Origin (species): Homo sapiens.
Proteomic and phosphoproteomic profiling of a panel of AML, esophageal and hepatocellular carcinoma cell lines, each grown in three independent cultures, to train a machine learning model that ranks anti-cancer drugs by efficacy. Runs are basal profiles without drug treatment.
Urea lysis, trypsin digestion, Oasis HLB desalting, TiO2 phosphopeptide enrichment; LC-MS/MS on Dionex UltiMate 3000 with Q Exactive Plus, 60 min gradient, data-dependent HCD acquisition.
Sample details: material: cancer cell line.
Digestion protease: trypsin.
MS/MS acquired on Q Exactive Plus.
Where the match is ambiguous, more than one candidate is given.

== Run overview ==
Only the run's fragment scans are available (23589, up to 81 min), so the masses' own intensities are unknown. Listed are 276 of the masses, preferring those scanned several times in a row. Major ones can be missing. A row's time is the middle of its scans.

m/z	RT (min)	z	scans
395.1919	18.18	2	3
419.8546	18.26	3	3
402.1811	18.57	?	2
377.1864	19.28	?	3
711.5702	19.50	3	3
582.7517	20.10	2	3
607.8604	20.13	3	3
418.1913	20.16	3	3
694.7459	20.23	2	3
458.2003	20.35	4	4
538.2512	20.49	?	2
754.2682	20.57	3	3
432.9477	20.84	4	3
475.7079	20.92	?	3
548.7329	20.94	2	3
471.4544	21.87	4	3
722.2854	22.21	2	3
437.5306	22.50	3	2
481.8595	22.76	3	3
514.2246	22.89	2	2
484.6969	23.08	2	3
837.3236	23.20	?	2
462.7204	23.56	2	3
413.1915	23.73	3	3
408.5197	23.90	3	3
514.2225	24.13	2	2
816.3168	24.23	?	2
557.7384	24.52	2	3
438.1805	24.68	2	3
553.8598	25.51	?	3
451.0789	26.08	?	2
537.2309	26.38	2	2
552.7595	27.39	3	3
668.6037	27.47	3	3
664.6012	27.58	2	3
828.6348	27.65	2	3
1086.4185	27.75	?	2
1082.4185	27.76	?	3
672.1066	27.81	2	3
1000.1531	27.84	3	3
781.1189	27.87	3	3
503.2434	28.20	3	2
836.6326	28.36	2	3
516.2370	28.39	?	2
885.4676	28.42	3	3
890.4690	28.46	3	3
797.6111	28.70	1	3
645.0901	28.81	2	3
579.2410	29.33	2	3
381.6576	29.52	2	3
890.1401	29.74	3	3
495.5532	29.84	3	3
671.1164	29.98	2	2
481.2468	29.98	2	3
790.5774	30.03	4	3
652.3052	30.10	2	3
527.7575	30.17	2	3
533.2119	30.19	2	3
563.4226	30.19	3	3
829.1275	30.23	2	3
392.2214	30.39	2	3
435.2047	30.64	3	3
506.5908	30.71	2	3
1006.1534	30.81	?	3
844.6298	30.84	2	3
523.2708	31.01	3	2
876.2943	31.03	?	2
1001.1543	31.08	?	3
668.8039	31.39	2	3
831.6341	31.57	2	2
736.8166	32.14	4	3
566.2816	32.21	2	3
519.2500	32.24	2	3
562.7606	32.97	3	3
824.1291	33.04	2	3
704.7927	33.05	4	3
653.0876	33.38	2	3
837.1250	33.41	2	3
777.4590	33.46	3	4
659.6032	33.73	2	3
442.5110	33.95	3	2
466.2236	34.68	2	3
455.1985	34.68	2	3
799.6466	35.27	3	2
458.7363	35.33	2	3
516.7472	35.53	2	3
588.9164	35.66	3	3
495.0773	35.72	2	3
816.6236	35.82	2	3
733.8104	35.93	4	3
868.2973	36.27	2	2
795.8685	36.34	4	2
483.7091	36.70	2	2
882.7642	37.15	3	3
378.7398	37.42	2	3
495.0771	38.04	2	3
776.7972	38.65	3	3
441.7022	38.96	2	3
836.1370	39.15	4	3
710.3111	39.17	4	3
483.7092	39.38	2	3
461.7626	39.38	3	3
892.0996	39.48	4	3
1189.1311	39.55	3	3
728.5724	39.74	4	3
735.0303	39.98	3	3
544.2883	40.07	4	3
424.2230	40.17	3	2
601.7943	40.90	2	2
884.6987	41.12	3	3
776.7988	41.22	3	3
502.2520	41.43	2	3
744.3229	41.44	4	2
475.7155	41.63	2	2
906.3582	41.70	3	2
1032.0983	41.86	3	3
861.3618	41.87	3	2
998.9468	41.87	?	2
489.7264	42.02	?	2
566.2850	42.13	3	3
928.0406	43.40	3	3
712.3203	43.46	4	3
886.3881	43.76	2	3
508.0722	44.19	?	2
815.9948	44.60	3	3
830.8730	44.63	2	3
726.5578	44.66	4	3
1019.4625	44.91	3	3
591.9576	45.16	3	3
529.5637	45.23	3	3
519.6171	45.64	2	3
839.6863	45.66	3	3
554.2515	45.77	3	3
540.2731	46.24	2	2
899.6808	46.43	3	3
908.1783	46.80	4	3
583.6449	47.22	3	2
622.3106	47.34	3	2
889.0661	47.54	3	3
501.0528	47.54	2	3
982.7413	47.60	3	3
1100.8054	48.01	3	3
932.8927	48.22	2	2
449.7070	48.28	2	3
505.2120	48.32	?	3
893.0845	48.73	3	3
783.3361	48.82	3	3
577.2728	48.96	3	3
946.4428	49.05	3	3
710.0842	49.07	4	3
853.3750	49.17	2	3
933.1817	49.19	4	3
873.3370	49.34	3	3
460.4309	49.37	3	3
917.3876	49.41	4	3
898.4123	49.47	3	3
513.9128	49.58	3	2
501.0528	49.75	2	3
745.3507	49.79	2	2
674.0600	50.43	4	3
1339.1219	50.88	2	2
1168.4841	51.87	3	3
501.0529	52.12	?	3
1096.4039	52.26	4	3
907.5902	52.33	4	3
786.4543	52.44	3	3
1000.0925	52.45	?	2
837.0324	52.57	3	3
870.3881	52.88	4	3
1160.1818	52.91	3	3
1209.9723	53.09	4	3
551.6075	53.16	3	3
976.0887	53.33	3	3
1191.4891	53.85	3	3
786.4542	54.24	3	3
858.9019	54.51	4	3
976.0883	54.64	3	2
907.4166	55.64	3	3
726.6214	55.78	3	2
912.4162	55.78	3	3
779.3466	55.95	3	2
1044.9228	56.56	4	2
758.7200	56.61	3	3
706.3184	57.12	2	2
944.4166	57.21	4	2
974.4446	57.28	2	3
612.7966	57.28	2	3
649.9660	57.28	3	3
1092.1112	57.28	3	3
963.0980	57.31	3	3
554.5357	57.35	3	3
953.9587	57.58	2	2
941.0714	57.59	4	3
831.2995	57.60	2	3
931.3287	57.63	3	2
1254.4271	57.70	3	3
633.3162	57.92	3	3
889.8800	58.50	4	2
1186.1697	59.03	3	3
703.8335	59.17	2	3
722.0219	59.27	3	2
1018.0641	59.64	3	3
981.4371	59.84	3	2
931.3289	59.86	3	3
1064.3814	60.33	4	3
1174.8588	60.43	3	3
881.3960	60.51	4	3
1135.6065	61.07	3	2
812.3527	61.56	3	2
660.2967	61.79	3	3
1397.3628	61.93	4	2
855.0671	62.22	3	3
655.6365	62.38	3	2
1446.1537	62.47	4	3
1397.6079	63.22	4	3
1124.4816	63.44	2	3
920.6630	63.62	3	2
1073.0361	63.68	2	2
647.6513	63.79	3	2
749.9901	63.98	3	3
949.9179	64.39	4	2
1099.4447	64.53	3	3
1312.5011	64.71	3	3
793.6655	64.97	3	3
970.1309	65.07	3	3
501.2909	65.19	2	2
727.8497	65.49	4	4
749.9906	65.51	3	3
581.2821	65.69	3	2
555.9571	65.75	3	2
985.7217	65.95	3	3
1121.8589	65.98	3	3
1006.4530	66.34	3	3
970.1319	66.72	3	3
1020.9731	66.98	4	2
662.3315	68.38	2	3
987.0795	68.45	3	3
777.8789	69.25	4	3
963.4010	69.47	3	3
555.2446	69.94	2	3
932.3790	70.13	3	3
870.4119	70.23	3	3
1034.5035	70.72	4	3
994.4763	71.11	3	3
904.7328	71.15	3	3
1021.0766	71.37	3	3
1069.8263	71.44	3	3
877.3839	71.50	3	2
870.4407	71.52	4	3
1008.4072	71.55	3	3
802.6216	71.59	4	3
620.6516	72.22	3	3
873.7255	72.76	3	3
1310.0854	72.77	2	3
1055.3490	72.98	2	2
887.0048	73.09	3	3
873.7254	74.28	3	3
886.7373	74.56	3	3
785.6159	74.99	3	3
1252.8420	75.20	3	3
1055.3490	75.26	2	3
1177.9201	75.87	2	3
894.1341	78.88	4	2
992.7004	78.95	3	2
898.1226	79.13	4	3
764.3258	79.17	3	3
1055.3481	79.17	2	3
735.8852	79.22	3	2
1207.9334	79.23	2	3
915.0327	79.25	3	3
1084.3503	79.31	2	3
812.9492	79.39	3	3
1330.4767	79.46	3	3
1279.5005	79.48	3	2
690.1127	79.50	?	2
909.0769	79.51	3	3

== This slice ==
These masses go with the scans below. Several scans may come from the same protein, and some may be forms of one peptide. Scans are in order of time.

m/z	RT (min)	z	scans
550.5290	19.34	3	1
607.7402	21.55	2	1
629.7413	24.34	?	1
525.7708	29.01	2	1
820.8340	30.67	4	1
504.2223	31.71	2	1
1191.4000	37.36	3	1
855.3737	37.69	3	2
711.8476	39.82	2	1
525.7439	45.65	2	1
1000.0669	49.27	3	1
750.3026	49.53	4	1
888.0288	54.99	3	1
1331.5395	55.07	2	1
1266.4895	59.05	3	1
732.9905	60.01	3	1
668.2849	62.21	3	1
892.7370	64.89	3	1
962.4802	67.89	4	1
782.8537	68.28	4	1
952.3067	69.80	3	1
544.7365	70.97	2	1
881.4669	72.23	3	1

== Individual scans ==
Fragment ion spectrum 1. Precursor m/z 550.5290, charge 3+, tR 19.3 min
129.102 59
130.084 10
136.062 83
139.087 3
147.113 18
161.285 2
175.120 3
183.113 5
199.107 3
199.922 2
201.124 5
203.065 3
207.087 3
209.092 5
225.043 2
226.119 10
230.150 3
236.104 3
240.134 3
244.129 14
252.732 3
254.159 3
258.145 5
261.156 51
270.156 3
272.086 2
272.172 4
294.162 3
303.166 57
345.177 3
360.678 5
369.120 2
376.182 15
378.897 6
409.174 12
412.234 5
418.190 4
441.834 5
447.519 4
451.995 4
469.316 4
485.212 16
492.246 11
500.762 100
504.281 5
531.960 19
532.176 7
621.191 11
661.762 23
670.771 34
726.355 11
Peaks accounted for: 129.10 y1-18, 303.17 y5^2, 261.16 y2, 147.11 y1, 376.18 y3, 244.13 y2-17, 130.08 y1-17, 360.68 y6^2, 201.12 a2, 504.28 y4, 418.19 y7^2, 345.18 int(DTK), 294.16 y5-18^2
Candidate sequences: {"LDS[+79.9663]HS[+79.9663]DDDTKDNK": "95%"}
From: Centrosome-associated protein 350 (CEP350, Q5VT06)

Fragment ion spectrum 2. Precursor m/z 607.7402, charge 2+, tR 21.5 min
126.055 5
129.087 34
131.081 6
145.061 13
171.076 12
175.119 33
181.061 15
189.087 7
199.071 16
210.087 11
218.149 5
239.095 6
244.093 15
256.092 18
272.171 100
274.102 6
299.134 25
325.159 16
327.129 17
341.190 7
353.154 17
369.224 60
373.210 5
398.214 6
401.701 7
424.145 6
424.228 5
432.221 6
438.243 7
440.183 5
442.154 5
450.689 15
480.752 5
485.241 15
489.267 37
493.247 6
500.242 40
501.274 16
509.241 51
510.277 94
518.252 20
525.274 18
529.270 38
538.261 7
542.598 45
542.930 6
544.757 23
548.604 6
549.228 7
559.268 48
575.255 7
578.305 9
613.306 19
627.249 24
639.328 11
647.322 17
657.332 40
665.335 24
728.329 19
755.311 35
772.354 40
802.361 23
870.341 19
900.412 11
Peaks accounted for: 272.17 y2, 657.33 y7-98, 772.35 y8-98, 529.27 y5-98, 755.31 y7, 175.12 y1, 627.25 y5, 870.34 y8, 256.09 b3-18, 327.13 b4-18, 199.07 b2-18, 244.09 int(GAD), 900.41 y10-98, 189.09 a2, 341.19 y3-98, 274.10 b3, 442.15 b5-18
Candidate sequences: {"ESGADGASTS[+79.9663]PR": "95%"}
From: Transcriptional adapter 3 (TADA3, O75528)

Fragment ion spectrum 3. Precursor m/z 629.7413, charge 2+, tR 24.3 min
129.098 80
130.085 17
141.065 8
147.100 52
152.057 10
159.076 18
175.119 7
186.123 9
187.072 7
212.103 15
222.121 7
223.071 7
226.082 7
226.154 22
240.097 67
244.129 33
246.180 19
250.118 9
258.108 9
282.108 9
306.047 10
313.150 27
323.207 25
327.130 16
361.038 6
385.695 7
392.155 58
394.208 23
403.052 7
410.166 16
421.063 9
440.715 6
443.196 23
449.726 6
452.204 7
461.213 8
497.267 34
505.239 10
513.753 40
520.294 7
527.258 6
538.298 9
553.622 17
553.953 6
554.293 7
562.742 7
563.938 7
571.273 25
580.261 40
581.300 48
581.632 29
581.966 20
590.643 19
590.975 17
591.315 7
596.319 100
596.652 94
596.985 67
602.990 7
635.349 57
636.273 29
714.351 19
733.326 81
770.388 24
Peaks accounted for: 733.33 y6, 240.10 b2-18, 635.35 y6-98, 244.13 y2, 636.27 y5, 313.15 y3-98, 323.21 int(PPK), 327.13 b3-98, 538.30 y5-98, 258.11 b2, 452.20 y8-98^2
Candidate sequences: {"EQS[+79.9663]TPPKS[+79.9663]PQ": "70%", "EQST[+79.9663]PPKS[+79.9663]PQ": "30%"}
The doubt is over which residue is modified.
From: La-related protein 4B (LARP4B, Q92615)

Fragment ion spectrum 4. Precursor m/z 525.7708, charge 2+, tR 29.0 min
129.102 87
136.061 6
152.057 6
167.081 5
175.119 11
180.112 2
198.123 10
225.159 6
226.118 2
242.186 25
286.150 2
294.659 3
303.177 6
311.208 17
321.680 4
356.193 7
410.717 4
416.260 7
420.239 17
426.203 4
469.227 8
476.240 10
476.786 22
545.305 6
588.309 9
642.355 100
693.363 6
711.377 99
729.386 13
Peaks accounted for: 642.36 y5, 711.38 y6-98, 242.19 b2, 476.79 parent-98^2, 311.21 b3-98, 420.24 y7-98^2, 175.12 y1, 469.23 y7^2, 416.26 y3, 356.19 y6-98^2, 545.31 y4, 225.16 b2-17, 303.18 y2, 321.68 y5^2, 286.15 y2-17
Candidate sequences: {"LKS[+79.9663]PEIQR": "99%"}
From: Large ribosomal subunit protein uL4 (RPL4, P36578)

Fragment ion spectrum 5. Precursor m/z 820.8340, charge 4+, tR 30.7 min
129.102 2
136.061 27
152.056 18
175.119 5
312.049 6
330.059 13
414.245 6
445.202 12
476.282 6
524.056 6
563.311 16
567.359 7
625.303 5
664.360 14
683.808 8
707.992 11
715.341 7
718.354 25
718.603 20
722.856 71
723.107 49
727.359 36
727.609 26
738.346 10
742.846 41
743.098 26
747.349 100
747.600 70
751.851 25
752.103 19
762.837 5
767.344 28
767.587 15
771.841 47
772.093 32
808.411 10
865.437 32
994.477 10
Peaks accounted for: 865.44 y9, 563.31 y5, 664.36 y6, 994.48 y10, 808.41 y8, 476.28 y4, 414.25 b3, 625.30 y13^2, 175.12 y1
Candidate sequences: {"ERKPS[+79.9663]GGSS[+79.9663]RGNS[+79.9663]RPGT[+79.9663]PSAEGGSTSSTLR": "20%", "ERKPS[+79.9663]GGS[+79.9663]SRGNS[+79.9663]RPGT[+79.9663]PSAEGGSTSSTLR": "15%", "ERKPS[+79.9663]GGS[+79.9663]S[+79.9663]RGNSRPGT[+79.9663]PSAEGGSTSSTLR": "15%", "ERKPSGGS[+79.9663]S[+79.9663]RGNS[+79.9663]RPGT[+79.9663]PSAEGGSTSSTLR": "15%", "something unlisted": "35%"}
The doubt is over which residue is modified.
From: General transcription factor IIF subunit 1 (GTF2F1, P35269), if the peptide is right

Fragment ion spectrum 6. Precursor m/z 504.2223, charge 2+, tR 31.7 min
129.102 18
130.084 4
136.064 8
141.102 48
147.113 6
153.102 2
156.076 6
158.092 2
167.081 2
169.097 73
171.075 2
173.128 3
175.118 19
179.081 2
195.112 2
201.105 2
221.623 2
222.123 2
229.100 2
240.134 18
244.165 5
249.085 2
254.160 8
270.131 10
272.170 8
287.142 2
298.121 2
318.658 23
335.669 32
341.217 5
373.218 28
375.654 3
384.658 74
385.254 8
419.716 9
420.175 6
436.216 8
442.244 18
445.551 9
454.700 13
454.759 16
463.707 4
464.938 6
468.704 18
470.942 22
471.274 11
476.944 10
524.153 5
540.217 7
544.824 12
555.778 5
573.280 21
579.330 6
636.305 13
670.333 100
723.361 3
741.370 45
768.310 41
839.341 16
Peaks accounted for: 670.33 y6-98, 384.66 y6^2, 169.10 b2, 141.10 a2, 741.37 y7-98, 768.31 y6, 335.67 y6-98^2, 373.22 y3, 573.28 y5-98, 175.12 y1, 240.13 b3, 468.70 y8^2, 442.24 y4-98, 839.34 y7, 419.72 y8-98^2, 540.22 y4, 420.18 y7^2, 375.65 y6-18^2, 229.10 int(PM), 201.11 int(PM-28), 222.12 b3-18, 221.62 y4-98^2, 287.14 y5-98^2, 158.09 y1-17
Candidate sequences: {"APAPMS[+79.9663]PTR": "99%"}
From: Sodium channel modifier 1 (SCNM1, Q9BWG6)

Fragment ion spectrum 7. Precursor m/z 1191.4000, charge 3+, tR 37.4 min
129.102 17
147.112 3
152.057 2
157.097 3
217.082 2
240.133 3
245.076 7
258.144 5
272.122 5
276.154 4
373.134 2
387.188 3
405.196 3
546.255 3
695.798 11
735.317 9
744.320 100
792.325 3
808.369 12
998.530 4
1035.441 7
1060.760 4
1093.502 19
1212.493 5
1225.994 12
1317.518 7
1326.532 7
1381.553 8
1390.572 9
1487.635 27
Peaks accounted for: 744.32 y12^2, 1487.64 y12, 129.10 a2, 808.37 y13^2, 695.80 y11^2, 1390.57 y11, 735.32 y12-18^2, 245.08 int(DE), 1035.44 y8, 272.12 b3, 258.14 y2-18, 276.15 y2, 147.11 y1, 792.33 y6, 157.10 b2, 387.19 y3-18, 405.20 y3, 217.08 int(DE-28), 373.13 int(DEQ)
Candidate sequences: {"GVDEQS[+79.9663]DS[+79.9663]S[+79.9663]EES[+79.9663]EEEKPPEEDKEEEEEK": "80%", "something unlisted": "20%"}
From: General transcription factor IIF subunit 1 (GTF2F1, P35269), if the peptide is right

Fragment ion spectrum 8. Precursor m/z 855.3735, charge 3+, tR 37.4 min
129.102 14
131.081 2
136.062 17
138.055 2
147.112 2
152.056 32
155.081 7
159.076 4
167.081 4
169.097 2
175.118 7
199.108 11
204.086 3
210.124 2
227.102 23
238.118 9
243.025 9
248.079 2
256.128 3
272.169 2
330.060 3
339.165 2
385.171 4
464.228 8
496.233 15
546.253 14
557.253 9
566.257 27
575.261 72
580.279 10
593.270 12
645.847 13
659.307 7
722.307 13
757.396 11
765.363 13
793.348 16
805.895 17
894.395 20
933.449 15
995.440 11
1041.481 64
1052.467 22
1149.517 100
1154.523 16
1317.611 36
Peaks accounted for: 1149.52 y11, 575.26 y11^2, 1041.48 y20-98^2, 1317.61 y13, 566.26 y11-18^2, 227.10 int(PE), 1052.47 y10, 894.40 y8, 793.35 y7, 1154.52 y22-98^2, 496.23 b9-18^2, 722.31 y6, 593.27 y5, 199.11 int(PE-28), 995.44 y9, 557.25 int(PGTTAE), 238.12 b3-18, 464.23 y4, 659.31 y13^2, 175.12 y1, 155.08 int(PG), 159.08 b2, 385.17 b4, 256.13 b3, 131.08 a2, 169.10 int(PA)
Candidate sequences: {"ASPEPQRENAS[+79.9663]PAPGTTAEEAMSR": "99%"}
From: Large proline-rich protein BAG6 (BAG6, P46379)

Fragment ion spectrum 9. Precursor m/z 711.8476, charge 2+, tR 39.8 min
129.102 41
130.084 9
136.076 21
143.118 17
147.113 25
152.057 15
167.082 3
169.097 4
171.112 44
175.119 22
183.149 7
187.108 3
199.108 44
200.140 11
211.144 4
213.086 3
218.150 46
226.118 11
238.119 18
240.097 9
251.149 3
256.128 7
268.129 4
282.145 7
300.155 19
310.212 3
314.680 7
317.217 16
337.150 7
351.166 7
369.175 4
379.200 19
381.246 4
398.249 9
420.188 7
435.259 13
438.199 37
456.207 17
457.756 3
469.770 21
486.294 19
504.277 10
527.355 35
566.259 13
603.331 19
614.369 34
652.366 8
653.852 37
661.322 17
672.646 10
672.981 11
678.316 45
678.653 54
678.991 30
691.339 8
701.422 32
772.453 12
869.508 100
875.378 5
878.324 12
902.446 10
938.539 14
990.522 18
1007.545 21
Peaks accounted for: 869.51 y9, 218.15 y2, 199.11 b2, 171.11 a2, 129.10 y1-18, 527.36 y5, 701.42 y7, 147.11 y1, 469.77 y10-98^2, 300.16 b3, 238.12 int(PAS-18), 661.32 y13^2, 456.21 b5-98, 317.22 y3, 938.54 y10-98, 435.26 y9^2, 878.32 b9-18, 772.45 y8, 200.14 y2-18, 130.08 y1-17, 282.15 b3-18, 183.15 int(PL-28), 256.13 int(PAS), 211.14 int(PL), 369.18 b4-18, 169.10 int(PA), 381.25 int(PLVA), 310.21 int(PLV)
Candidate sequences: {"TPTSS[+79.9663]PASSPLVAK": "95%"}
From: Ribosomal RNA processing protein 1 homolog B (RRP1B, Q14684)

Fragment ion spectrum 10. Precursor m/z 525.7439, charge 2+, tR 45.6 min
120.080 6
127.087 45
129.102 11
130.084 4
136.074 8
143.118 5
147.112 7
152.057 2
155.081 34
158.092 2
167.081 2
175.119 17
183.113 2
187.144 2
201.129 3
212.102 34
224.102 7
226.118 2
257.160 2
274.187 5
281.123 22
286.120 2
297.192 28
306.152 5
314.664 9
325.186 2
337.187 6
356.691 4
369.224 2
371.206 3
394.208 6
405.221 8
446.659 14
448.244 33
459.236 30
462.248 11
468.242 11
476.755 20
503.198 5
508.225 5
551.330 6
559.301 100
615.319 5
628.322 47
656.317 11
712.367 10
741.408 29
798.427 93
Peaks accounted for: 559.30 y5, 798.43 y8-98, 628.32 y6-98, 127.09 a2, 212.10 b3, 155.08 b2, 448.24 y9-98^2, 741.41 y7-98, 297.19 a4, 476.76 parent-98^2, 175.12 y1, 462.25 y4, 314.66 y6-98^2, 394.21 b5-98, 274.19 y2, 371.21 y7-98^2, 325.19 b4, 286.12 int(PGM), 257.16 y2-17, 158.09 y1-17
Candidate sequences: {"GPGLS[+79.9663]PGMVR": "99%"}
From: Filamin-A (FLNA, P21333)

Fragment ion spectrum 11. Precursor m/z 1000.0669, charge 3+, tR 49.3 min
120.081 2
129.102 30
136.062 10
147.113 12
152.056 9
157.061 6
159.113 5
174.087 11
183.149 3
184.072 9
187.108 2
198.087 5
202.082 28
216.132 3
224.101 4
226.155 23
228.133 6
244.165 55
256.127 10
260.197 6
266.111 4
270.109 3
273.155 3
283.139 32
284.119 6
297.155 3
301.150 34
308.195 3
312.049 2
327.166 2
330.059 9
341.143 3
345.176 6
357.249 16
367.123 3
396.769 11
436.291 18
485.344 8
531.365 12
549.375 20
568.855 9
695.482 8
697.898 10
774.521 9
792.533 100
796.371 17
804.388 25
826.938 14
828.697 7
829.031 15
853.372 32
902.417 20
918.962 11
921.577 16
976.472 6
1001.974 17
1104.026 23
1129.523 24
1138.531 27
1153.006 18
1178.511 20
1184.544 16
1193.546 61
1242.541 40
Peaks accounted for: 792.53 y7, 244.17 y2, 301.15 b3, 283.14 b3-18, 129.10 y1-18, 202.08 b2, 226.16 y2-18, 549.38 int(PPIKL), 436.29 int(PPIK), 1153.01 y20-98^2, 921.58 y8, 357.25 y3, 826.94 y14^2, 147.11 y1, 174.09 a2, 396.77 y7^2, 918.96 y16-98^2, 697.90 y12^2, 184.07 b2-18, 568.86 y10^2, 485.34 y4, 695.48 y6, 976.47 y17-98^2, 228.13 int(VQ), 345.18 int(ESK), 159.11 int(SV-28), 216.13 int(SK), 308.20 int(PPI), 273.16 a3, 327.17 int(ESK-18), 187.11 int(SV)
Candidate sequences: {"NSVQS[+79.9663]GES[+79.9663]DS[+79.9663]DEEEESKEPPIKLPK": "95%"}
From: E3 ubiquitin-protein ligase MYCBP2 (MYCBP2, O75592)

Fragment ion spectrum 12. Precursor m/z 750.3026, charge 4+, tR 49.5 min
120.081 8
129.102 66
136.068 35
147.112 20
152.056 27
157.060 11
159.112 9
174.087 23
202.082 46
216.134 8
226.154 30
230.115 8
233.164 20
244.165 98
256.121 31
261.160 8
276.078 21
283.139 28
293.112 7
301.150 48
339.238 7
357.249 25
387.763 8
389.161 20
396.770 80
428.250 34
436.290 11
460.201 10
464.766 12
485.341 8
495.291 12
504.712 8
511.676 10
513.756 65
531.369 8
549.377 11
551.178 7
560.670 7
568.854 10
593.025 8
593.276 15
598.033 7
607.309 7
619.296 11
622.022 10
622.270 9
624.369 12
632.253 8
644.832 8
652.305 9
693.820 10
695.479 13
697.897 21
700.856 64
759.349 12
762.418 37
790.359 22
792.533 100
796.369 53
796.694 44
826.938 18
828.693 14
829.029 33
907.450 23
Same neutral mass as scan 11, at another charge and at about the same time. Recurring here: that scan's y3, y4, y6, y7, y7^2, y10^2, y12^2 and y14^2.
Peaks accounted for: 792.53 y7, 244.17 y2, 396.77 y7^2, 129.10 y1-18, 301.15 b3, 202.08 b2, 762.42 y13^2, 226.15 y2-18, 283.14 b3-18, 357.25 y3, 174.09 a2, 697.90 y12^2, 147.11 y1, 826.94 y14^2, 695.48 y6, 624.37 y11-18^2, 436.29 int(PPIK), 549.38 int(PPIKL), 568.85 y10^2, 485.34 y4, 339.24 y3-18
Candidate sequences: {"NSVQS[+79.9663]GES[+79.9663]DS[+79.9663]DEEEESKEPPIKLPK": "90%"}
From: E3 ubiquitin-protein ligase MYCBP2 (MYCBP2, O75592)

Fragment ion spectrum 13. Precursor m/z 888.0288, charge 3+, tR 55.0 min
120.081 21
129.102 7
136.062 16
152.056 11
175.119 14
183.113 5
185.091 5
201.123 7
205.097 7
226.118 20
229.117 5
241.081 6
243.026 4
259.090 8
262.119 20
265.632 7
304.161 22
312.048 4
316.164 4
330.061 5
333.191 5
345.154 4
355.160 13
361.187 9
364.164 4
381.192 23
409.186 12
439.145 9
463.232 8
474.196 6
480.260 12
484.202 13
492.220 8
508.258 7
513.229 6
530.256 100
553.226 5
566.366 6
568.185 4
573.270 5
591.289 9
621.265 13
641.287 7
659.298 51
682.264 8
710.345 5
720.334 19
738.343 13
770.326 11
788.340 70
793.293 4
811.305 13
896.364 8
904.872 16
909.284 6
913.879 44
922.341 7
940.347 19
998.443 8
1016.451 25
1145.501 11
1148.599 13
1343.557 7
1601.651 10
Peaks accounted for: 530.26 y4, 788.34 y6, 659.30 y5, 913.88 y15-98^2, 1016.45 y8, 381.19 a4, 304.16 y2, 120.08 imm. F, 226.12 int(PQ), 262.12 b3, 720.33 b7-18, 175.12 y1, 355.16 int(EPQ), 484.20 int(EPQE), 738.34 b7, 480.26 a5, 409.19 b4, 770.33 y6-18, 1145.50 y9, 1601.65 y13-98, 361.19 int(GGFV), 591.29 b6-18, 998.44 y8-18, 259.09 int(EE), 265.63 y4^2, 201.12 int(VT), 205.10 b2, 508.26 b5, 1343.56 y11-98, 641.29 y5-18, 513.23 y4-17, 241.08 int(EE-18), 229.12 int(EV), 183.11 int(VT-18), 710.35 a7
Candidate sequences: {"FGGFVTEPQEES[+79.9663]EEEVEEPEER": "99%"}
From: Ras GTPase-activating protein-binding protein 1 (G3BP1, Q13283)

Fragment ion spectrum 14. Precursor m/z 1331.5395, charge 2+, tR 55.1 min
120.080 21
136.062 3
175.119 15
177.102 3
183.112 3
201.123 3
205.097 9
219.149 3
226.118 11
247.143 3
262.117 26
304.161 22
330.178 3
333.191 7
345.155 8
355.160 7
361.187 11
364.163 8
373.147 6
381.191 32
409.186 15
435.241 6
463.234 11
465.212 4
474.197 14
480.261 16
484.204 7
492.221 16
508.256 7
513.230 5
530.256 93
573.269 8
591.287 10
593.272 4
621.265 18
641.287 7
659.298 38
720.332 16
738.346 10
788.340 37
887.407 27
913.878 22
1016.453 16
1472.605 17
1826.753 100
Same neutral mass as scan 13, at another charge and at about the same time. Recurring here: scan 13's b5, b7, y1, y2, y4, y5, y6 and y8.
Peaks accounted for: 1826.75 y15-98, 530.26 y4, 659.30 y5, 788.34 y6, 381.19 a4, 887.41 y7, 262.12 b3, 913.88 y15-98^2, 304.16 y2, 120.08 imm. F, 1472.61 y12-98, 480.26 a5, 720.33 b7-18, 1016.45 y8, 175.12 y1, 409.19 b4, 226.12 int(PQ), 361.19 int(GGFV), 591.29 b6-18, 738.35 b7, 205.10 b2, 641.29 y5-18, 508.26 b5, 355.16 int(EPQ), 484.20 int(EPQE), 513.23 y4-17, 247.14 int(FV), 177.10 a2, 201.12 int(VT), 219.15 int(FV-28), 183.11 int(VT-18)
Candidate sequences: {"FGGFVTEPQEES[+79.9663]EEEVEEPEER": "99%"}
From: Ras GTPase-activating protein-binding protein 1 (G3BP1, Q13283)

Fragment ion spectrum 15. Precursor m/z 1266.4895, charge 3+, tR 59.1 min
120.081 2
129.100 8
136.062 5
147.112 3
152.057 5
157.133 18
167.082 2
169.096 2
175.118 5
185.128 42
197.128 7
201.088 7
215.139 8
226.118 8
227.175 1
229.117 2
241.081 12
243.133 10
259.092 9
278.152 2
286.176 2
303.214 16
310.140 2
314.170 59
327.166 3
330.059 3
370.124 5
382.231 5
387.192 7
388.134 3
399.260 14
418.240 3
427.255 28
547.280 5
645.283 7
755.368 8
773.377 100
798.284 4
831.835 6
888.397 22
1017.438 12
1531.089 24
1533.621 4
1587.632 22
Peaks accounted for: 773.38 y6, 314.17 b3, 185.13 b2, 427.26 b4, 888.40 y7, 157.13 a2, 303.21 y2, 399.26 a4, 1017.44 y8, 241.08 int(EE-18), 243.13 int(EI), 259.09 int(EE), 215.14 int(EI-28), 755.37 y6-18, 387.19 y6^2, 201.09 int(AE), 831.84 y13^2, 370.12 int(EEE-18), 547.28 y4, 1533.62 y12, 388.13 int(EEE), 147.11 y1, 418.24 y3, 286.18 a3, 229.12 int(ID), 227.18 int(II)
Candidate sequences: {"LAEIIDDC[+57.0215]VT[+79.9663]S[+79.9663]EEEEELEEEEEEDPEEDRK": "90%"}
From: Transcriptional-regulating factor 1 (TRERF1, Q96PN7)

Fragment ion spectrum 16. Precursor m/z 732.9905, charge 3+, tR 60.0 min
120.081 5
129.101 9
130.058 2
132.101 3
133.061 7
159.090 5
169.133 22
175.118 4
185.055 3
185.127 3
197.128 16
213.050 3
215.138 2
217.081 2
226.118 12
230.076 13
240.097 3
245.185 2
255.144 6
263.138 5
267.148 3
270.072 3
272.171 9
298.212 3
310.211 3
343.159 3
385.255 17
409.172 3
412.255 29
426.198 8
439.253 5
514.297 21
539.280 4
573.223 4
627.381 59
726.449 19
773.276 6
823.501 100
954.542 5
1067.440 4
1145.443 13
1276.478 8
Peaks accounted for: 823.50 y7, 627.38 y5, 412.26 y7^2, 169.13 int(PV-28), 514.30 y4, 726.45 y6, 385.26 y3, 197.13 int(PV), 1145.44 b11-98, 226.12 b2-18, 272.17 y2, 1276.48 b12-98, 255.14 y2-17, 439.25 int(PVLE), 954.54 y8, 175.12 y1, 573.22 b11-98^2, 310.21 int(PVL), 343.16 int(PASS)
Candidate sequences: {"DKPASSMS[+79.9663]DDEMPVLEIPR": "35%", "DKPASS[+79.9663]MSDDEMPVLEIPR": "30%", "DKPAS[+79.9663]SMSDDEMPVLEIPR": "25%"}
The doubt is over which residue is modified.
From: Transcriptional-regulating factor 1 (TRERF1, Q96PN7)

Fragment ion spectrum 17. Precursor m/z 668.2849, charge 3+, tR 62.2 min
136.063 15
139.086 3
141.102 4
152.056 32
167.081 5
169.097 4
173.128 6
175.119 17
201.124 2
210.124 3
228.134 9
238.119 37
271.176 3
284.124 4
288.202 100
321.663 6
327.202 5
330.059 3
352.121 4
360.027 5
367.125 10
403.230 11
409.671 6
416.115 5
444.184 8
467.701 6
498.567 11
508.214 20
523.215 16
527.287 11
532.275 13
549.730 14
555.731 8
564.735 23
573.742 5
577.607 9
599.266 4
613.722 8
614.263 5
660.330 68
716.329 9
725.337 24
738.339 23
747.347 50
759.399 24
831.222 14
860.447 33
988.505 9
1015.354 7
Peaks accounted for: none made
Candidate sequences: unassigned

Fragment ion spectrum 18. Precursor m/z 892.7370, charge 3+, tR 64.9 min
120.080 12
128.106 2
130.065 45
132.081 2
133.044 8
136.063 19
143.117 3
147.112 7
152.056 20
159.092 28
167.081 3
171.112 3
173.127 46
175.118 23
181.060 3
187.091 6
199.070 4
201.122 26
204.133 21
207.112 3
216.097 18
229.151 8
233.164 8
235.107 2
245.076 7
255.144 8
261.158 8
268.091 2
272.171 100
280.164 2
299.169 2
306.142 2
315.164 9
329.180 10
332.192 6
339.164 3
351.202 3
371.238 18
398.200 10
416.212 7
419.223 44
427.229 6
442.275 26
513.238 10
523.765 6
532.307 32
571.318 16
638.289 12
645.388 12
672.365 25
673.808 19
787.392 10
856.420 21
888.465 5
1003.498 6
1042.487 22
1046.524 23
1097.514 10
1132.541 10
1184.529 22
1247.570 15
Peaks accounted for: 173.13 a2, 419.22 y4, 532.31 y5, 201.12 b2, 204.13 y2, 1247.57 y11, 120.08 imm. F, 645.39 y6, 398.20 b4-18, 1132.54 y10, 329.18 int(ISQ), 315.16 y3-17, 416.21 b4, 147.11 y1, 1003.50 y9, 332.19 y3, 888.47 y8
Candidate sequences: {"SISQLS[+79.9663]FAEDISADEDDQILSQGK": "55%", "SISQLSFAEDIS[+79.9663]ADEDDQILSQGK": "40%"}
The doubt is over which residue is modified.
From: Ribosomal RNA processing protein 1 homolog B (RRP1B, Q14684)

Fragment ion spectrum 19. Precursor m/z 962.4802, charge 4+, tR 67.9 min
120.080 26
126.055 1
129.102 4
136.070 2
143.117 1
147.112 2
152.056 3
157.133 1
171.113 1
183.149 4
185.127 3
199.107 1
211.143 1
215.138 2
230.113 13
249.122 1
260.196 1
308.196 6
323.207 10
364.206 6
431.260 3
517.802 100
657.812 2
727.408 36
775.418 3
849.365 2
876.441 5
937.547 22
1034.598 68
Peaks accounted for: 517.80 y11^2, 1034.60 y11, 727.41 y8, 120.08 imm. F, 937.55 y10, 230.11 int(QT), 323.21 int(PPK), 364.21 y8^2, 308.20 int(PPL), 183.15 int(PL-28), 129.10 y1-18, 431.26 y4, 849.37 b8-98, 147.11 y1, 249.12 b2, 143.12 int(LG-28), 171.11 int(LG), 199.11 int(PT), 211.14 int(PL), 260.20 y2
Candidate sequences: {"FTSSQTQS[+79.9663]PTPPKPPSPSFELGLSSFPPLPGAAGNLK": "15%", "FTSSQTQSPTPPKPPS[+79.9663]PSFELGLSSFPPLPGAAGNLK": "15%", "FTSSQTQSPT[+79.9663]PPKPPSPSFELGLSSFPPLPGAAGNLK": "5%", "something unlisted": "65%"}
The doubt is over which residue is modified.
From: La-related protein 4B (LARP4B, Q92615), if the peptide is right

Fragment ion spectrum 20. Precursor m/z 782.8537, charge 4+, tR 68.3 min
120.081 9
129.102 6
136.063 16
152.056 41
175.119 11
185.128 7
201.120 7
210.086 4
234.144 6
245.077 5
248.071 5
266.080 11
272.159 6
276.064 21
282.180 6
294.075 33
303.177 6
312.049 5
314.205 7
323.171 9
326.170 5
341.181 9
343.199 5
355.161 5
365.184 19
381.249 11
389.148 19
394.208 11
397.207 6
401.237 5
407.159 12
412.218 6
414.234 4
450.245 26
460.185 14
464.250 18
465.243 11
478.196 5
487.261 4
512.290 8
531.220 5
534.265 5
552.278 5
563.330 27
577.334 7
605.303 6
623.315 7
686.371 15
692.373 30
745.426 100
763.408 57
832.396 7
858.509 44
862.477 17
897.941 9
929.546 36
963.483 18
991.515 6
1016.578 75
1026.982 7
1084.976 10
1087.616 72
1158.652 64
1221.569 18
Peaks accounted for: 763.41 y6, 692.37 y5, 563.33 y4, 450.25 y3, 862.48 y7, 394.21 int(AQPP), 175.12 y1, 1084.98 b20-98^2, 120.08 imm. F, 323.17 int(QPP), 201.12 b2, 303.18 y2, 991.52 y8, 487.26 y8-18^2
Candidate sequences: {"SLSSS[+79.9663]PQAQPPRPAELS[+79.9663]DEEVAELFQR": "20%", "SLS[+79.9663]SS[+79.9663]PQAQPPRPAELSDEEVAELFQR": "20%", "SLSS[+79.9663]S[+79.9663]PQAQPPRPAELSDEEVAELFQR": "20%", "S[+79.9663]LSSS[+79.9663]PQAQPPRPAELSDEEVAELFQR": "5%", "something unlisted": "35%"}
The doubt is over which residue is modified.
From: GRIP1-associated protein 1 (GRIPAP1, Q4V328), if the peptide is right

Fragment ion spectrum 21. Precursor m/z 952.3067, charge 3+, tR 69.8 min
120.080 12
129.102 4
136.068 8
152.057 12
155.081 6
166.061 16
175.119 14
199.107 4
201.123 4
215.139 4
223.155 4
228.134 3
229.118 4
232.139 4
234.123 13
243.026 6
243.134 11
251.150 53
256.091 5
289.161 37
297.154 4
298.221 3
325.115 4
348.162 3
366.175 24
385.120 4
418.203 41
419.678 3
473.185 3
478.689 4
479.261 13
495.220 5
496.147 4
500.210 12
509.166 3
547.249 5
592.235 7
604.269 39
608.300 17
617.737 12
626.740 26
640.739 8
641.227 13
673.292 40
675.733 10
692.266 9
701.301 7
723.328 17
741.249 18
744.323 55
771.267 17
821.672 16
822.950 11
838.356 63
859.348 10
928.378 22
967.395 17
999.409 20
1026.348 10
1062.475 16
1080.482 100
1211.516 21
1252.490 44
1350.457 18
Peaks accounted for: 1080.48 b9, 838.36 b7, 744.32 y8-98, 251.15 b2, 418.20 y4, 673.29 y7-98, 604.27 y6, 289.16 y3, 366.18 b3, 1211.52 b10, 771.27 y7, 608.30 b5, 723.33 b6, 1062.48 b9-18, 175.12 y1, 479.26 b4, 243.13 int(LE), 1026.35 y10-98, 859.35 y9-98, 547.25 y5, 495.22 int(HDLE), 215.14 int(LE-28), 201.12 int(DL-28), 229.12 int(DL), 232.14 y2, 223.16 a2, 348.16 b3-18, 473.19 int(DLED), 419.68 b7^2
Candidate sequences: {"IHDLEDDLEMS[+79.9663]S[+79.9663]DAS[+79.9663]DAS[+79.9663]GEEGGR": "90%"}
From: General transcription factor IIF subunit 1 (GTF2F1, P35269)

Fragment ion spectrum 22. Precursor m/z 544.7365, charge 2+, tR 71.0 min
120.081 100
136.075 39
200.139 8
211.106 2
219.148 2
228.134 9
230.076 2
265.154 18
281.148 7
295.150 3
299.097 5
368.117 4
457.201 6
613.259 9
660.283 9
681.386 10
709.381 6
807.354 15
Peaks accounted for: 120.08 imm. F, 265.15 y2, 228.13 b2, 613.26 b6-98, 200.14 a2, 457.20 b4, 230.08 int(ND), 211.11 b2-17
Candidate sequences: {"NLNDS[+79.9663]SLFV": "55%", "NLNDSS[+79.9663]LFV": "45%"}
The doubt is over which residue is modified.
From: CCAAT/enhancer-binding protein zeta (CEBPZ, Q03701)

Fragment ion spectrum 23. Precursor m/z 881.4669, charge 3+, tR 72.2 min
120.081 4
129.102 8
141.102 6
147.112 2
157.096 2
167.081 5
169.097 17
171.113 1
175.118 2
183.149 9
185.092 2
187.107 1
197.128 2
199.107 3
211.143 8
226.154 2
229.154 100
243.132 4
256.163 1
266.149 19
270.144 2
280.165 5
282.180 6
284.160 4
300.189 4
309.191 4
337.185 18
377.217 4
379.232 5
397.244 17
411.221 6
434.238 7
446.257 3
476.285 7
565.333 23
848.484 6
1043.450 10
Peaks accounted for: 229.15 y2, 565.33 y6, 266.15 int(PAP), 337.19 int(PAPA), 397.24 y4, 169.10 int(PA), 1043.45 b10-18, 211.14 y2-18, 434.24 int(PAPAP), 411.22 int(PALE), 848.48 y9, 141.10 int(PA-28), 282.18 y3-18, 379.23 y4-18, 167.08 int(PS-18), 243.13 int(LE), 300.19 y3, 284.16 int(PSV), 199.11 int(TP), 226.15 b2, 185.09 int(PS), 197.13 int(VP), 157.10 int(PS-28), 270.14 int(TPA), 171.11 int(TP-28), 187.11 int(SV)
Candidate sequences: {"KPS[+79.9663]PAQAAETPALELPLPSVPAPAPL": "45%", "KPSPAQAAET[+79.9663]PALELPLPSVPAPAPL": "15%", "something unlisted": "40%"}
The doubt is over which residue is modified.
From: Negative elongation factor B (NELFB, Q8WX92), if the peptide is right

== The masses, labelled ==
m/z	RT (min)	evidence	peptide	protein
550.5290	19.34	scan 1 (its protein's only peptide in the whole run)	LDS[+79.9663]HS[+79.9663]DDDTKDNK	CEP350 (rests on one peptide)
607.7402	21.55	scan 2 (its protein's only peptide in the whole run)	ESGADGASTS[+79.9663]PR	TADA3 (rests on one peptide)
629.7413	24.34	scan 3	EQS[+79.9663]TPPKS[+79.9663]PQ (site uncertain)	LARP4B
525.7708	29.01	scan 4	LKS[+79.9663]PEIQR	RPL4
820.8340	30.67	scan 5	ERKPS[+79.9663]GGSS[+79.9663]RGNS[+79.9663]RPGT[+79.9663]PSAEGGSTSSTLR (only a guess)	GTF2F1, if the peptide is right
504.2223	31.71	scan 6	APAPMS[+79.9663]PTR	SCNM1
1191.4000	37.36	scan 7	GVDEQS[+79.9663]DS[+79.9663]S[+79.9663]EES[+79.9663]EEEKPPEEDKEEEEEK (uncertain)	GTF2F1, if the peptide is right
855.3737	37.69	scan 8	ASPEPQRENAS[+79.9663]PAPGTTAEEAMSR	BAG6
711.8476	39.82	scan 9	TPTSS[+79.9663]PASSPLVAK	RRP1B
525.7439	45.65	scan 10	GPGLS[+79.9663]PGMVR	FLNA
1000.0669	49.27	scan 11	NSVQS[+79.9663]GES[+79.9663]DS[+79.9663]DEEEESKEPPIKLPK	MYCBP2
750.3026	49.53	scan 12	NSVQS[+79.9663]GES[+79.9663]DS[+79.9663]DEEEESKEPPIKLPK	MYCBP2
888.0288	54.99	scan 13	FGGFVTEPQEES[+79.9663]EEEVEEPEER	G3BP1
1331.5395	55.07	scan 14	FGGFVTEPQEES[+79.9663]EEEVEEPEER	G3BP1
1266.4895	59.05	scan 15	LAEIIDDC[+57.0215]VT[+79.9663]S[+79.9663]EEEEELEEEEEEDPEEDRK	TRERF1
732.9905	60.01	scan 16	DKPASSMS[+79.9663]DDEMPVLEIPR (site uncertain)	TRERF1
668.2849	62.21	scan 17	unlabelled	-
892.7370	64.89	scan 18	SISQLS[+79.9663]FAEDISADEDDQILSQGK (site uncertain)	RRP1B
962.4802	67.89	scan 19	FTSSQTQS[+79.9663]PTPPKPPSPSFELGLSSFPPLPGAAGNLK (only a guess)	LARP4B, if the peptide is right
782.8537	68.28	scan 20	SLSSS[+79.9663]PQAQPPRPAELS[+79.9663]DEEVAELFQR (only a guess)	GRIPAP1, if the peptide is right
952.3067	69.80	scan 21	IHDLEDDLEMS[+79.9663]S[+79.9663]DAS[+79.9663]DAS[+79.9663]GEEGGR	GTF2F1
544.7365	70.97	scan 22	NLNDS[+79.9663]SLFV (site uncertain)	CEBPZ
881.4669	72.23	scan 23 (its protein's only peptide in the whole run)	KPS[+79.9663]PAQAAETPALELPLPSVPAPAPL (only a guess)	NELFB, if the peptide is right (rests on one peptide)

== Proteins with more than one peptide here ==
- Scans 9 and 18: 2 peptides of Ribosomal RNA processing protein 1 homolog B (RRP1B, Q14684). These scans cover residues 339-362 and 728-741 of its 758 residues.
- Scans 15 and 16: 2 peptides of Transcriptional-regulating factor 1 (TRERF1, Q96PN7). These scans cover residues 614-632 and 945-974 of its 1200 residues.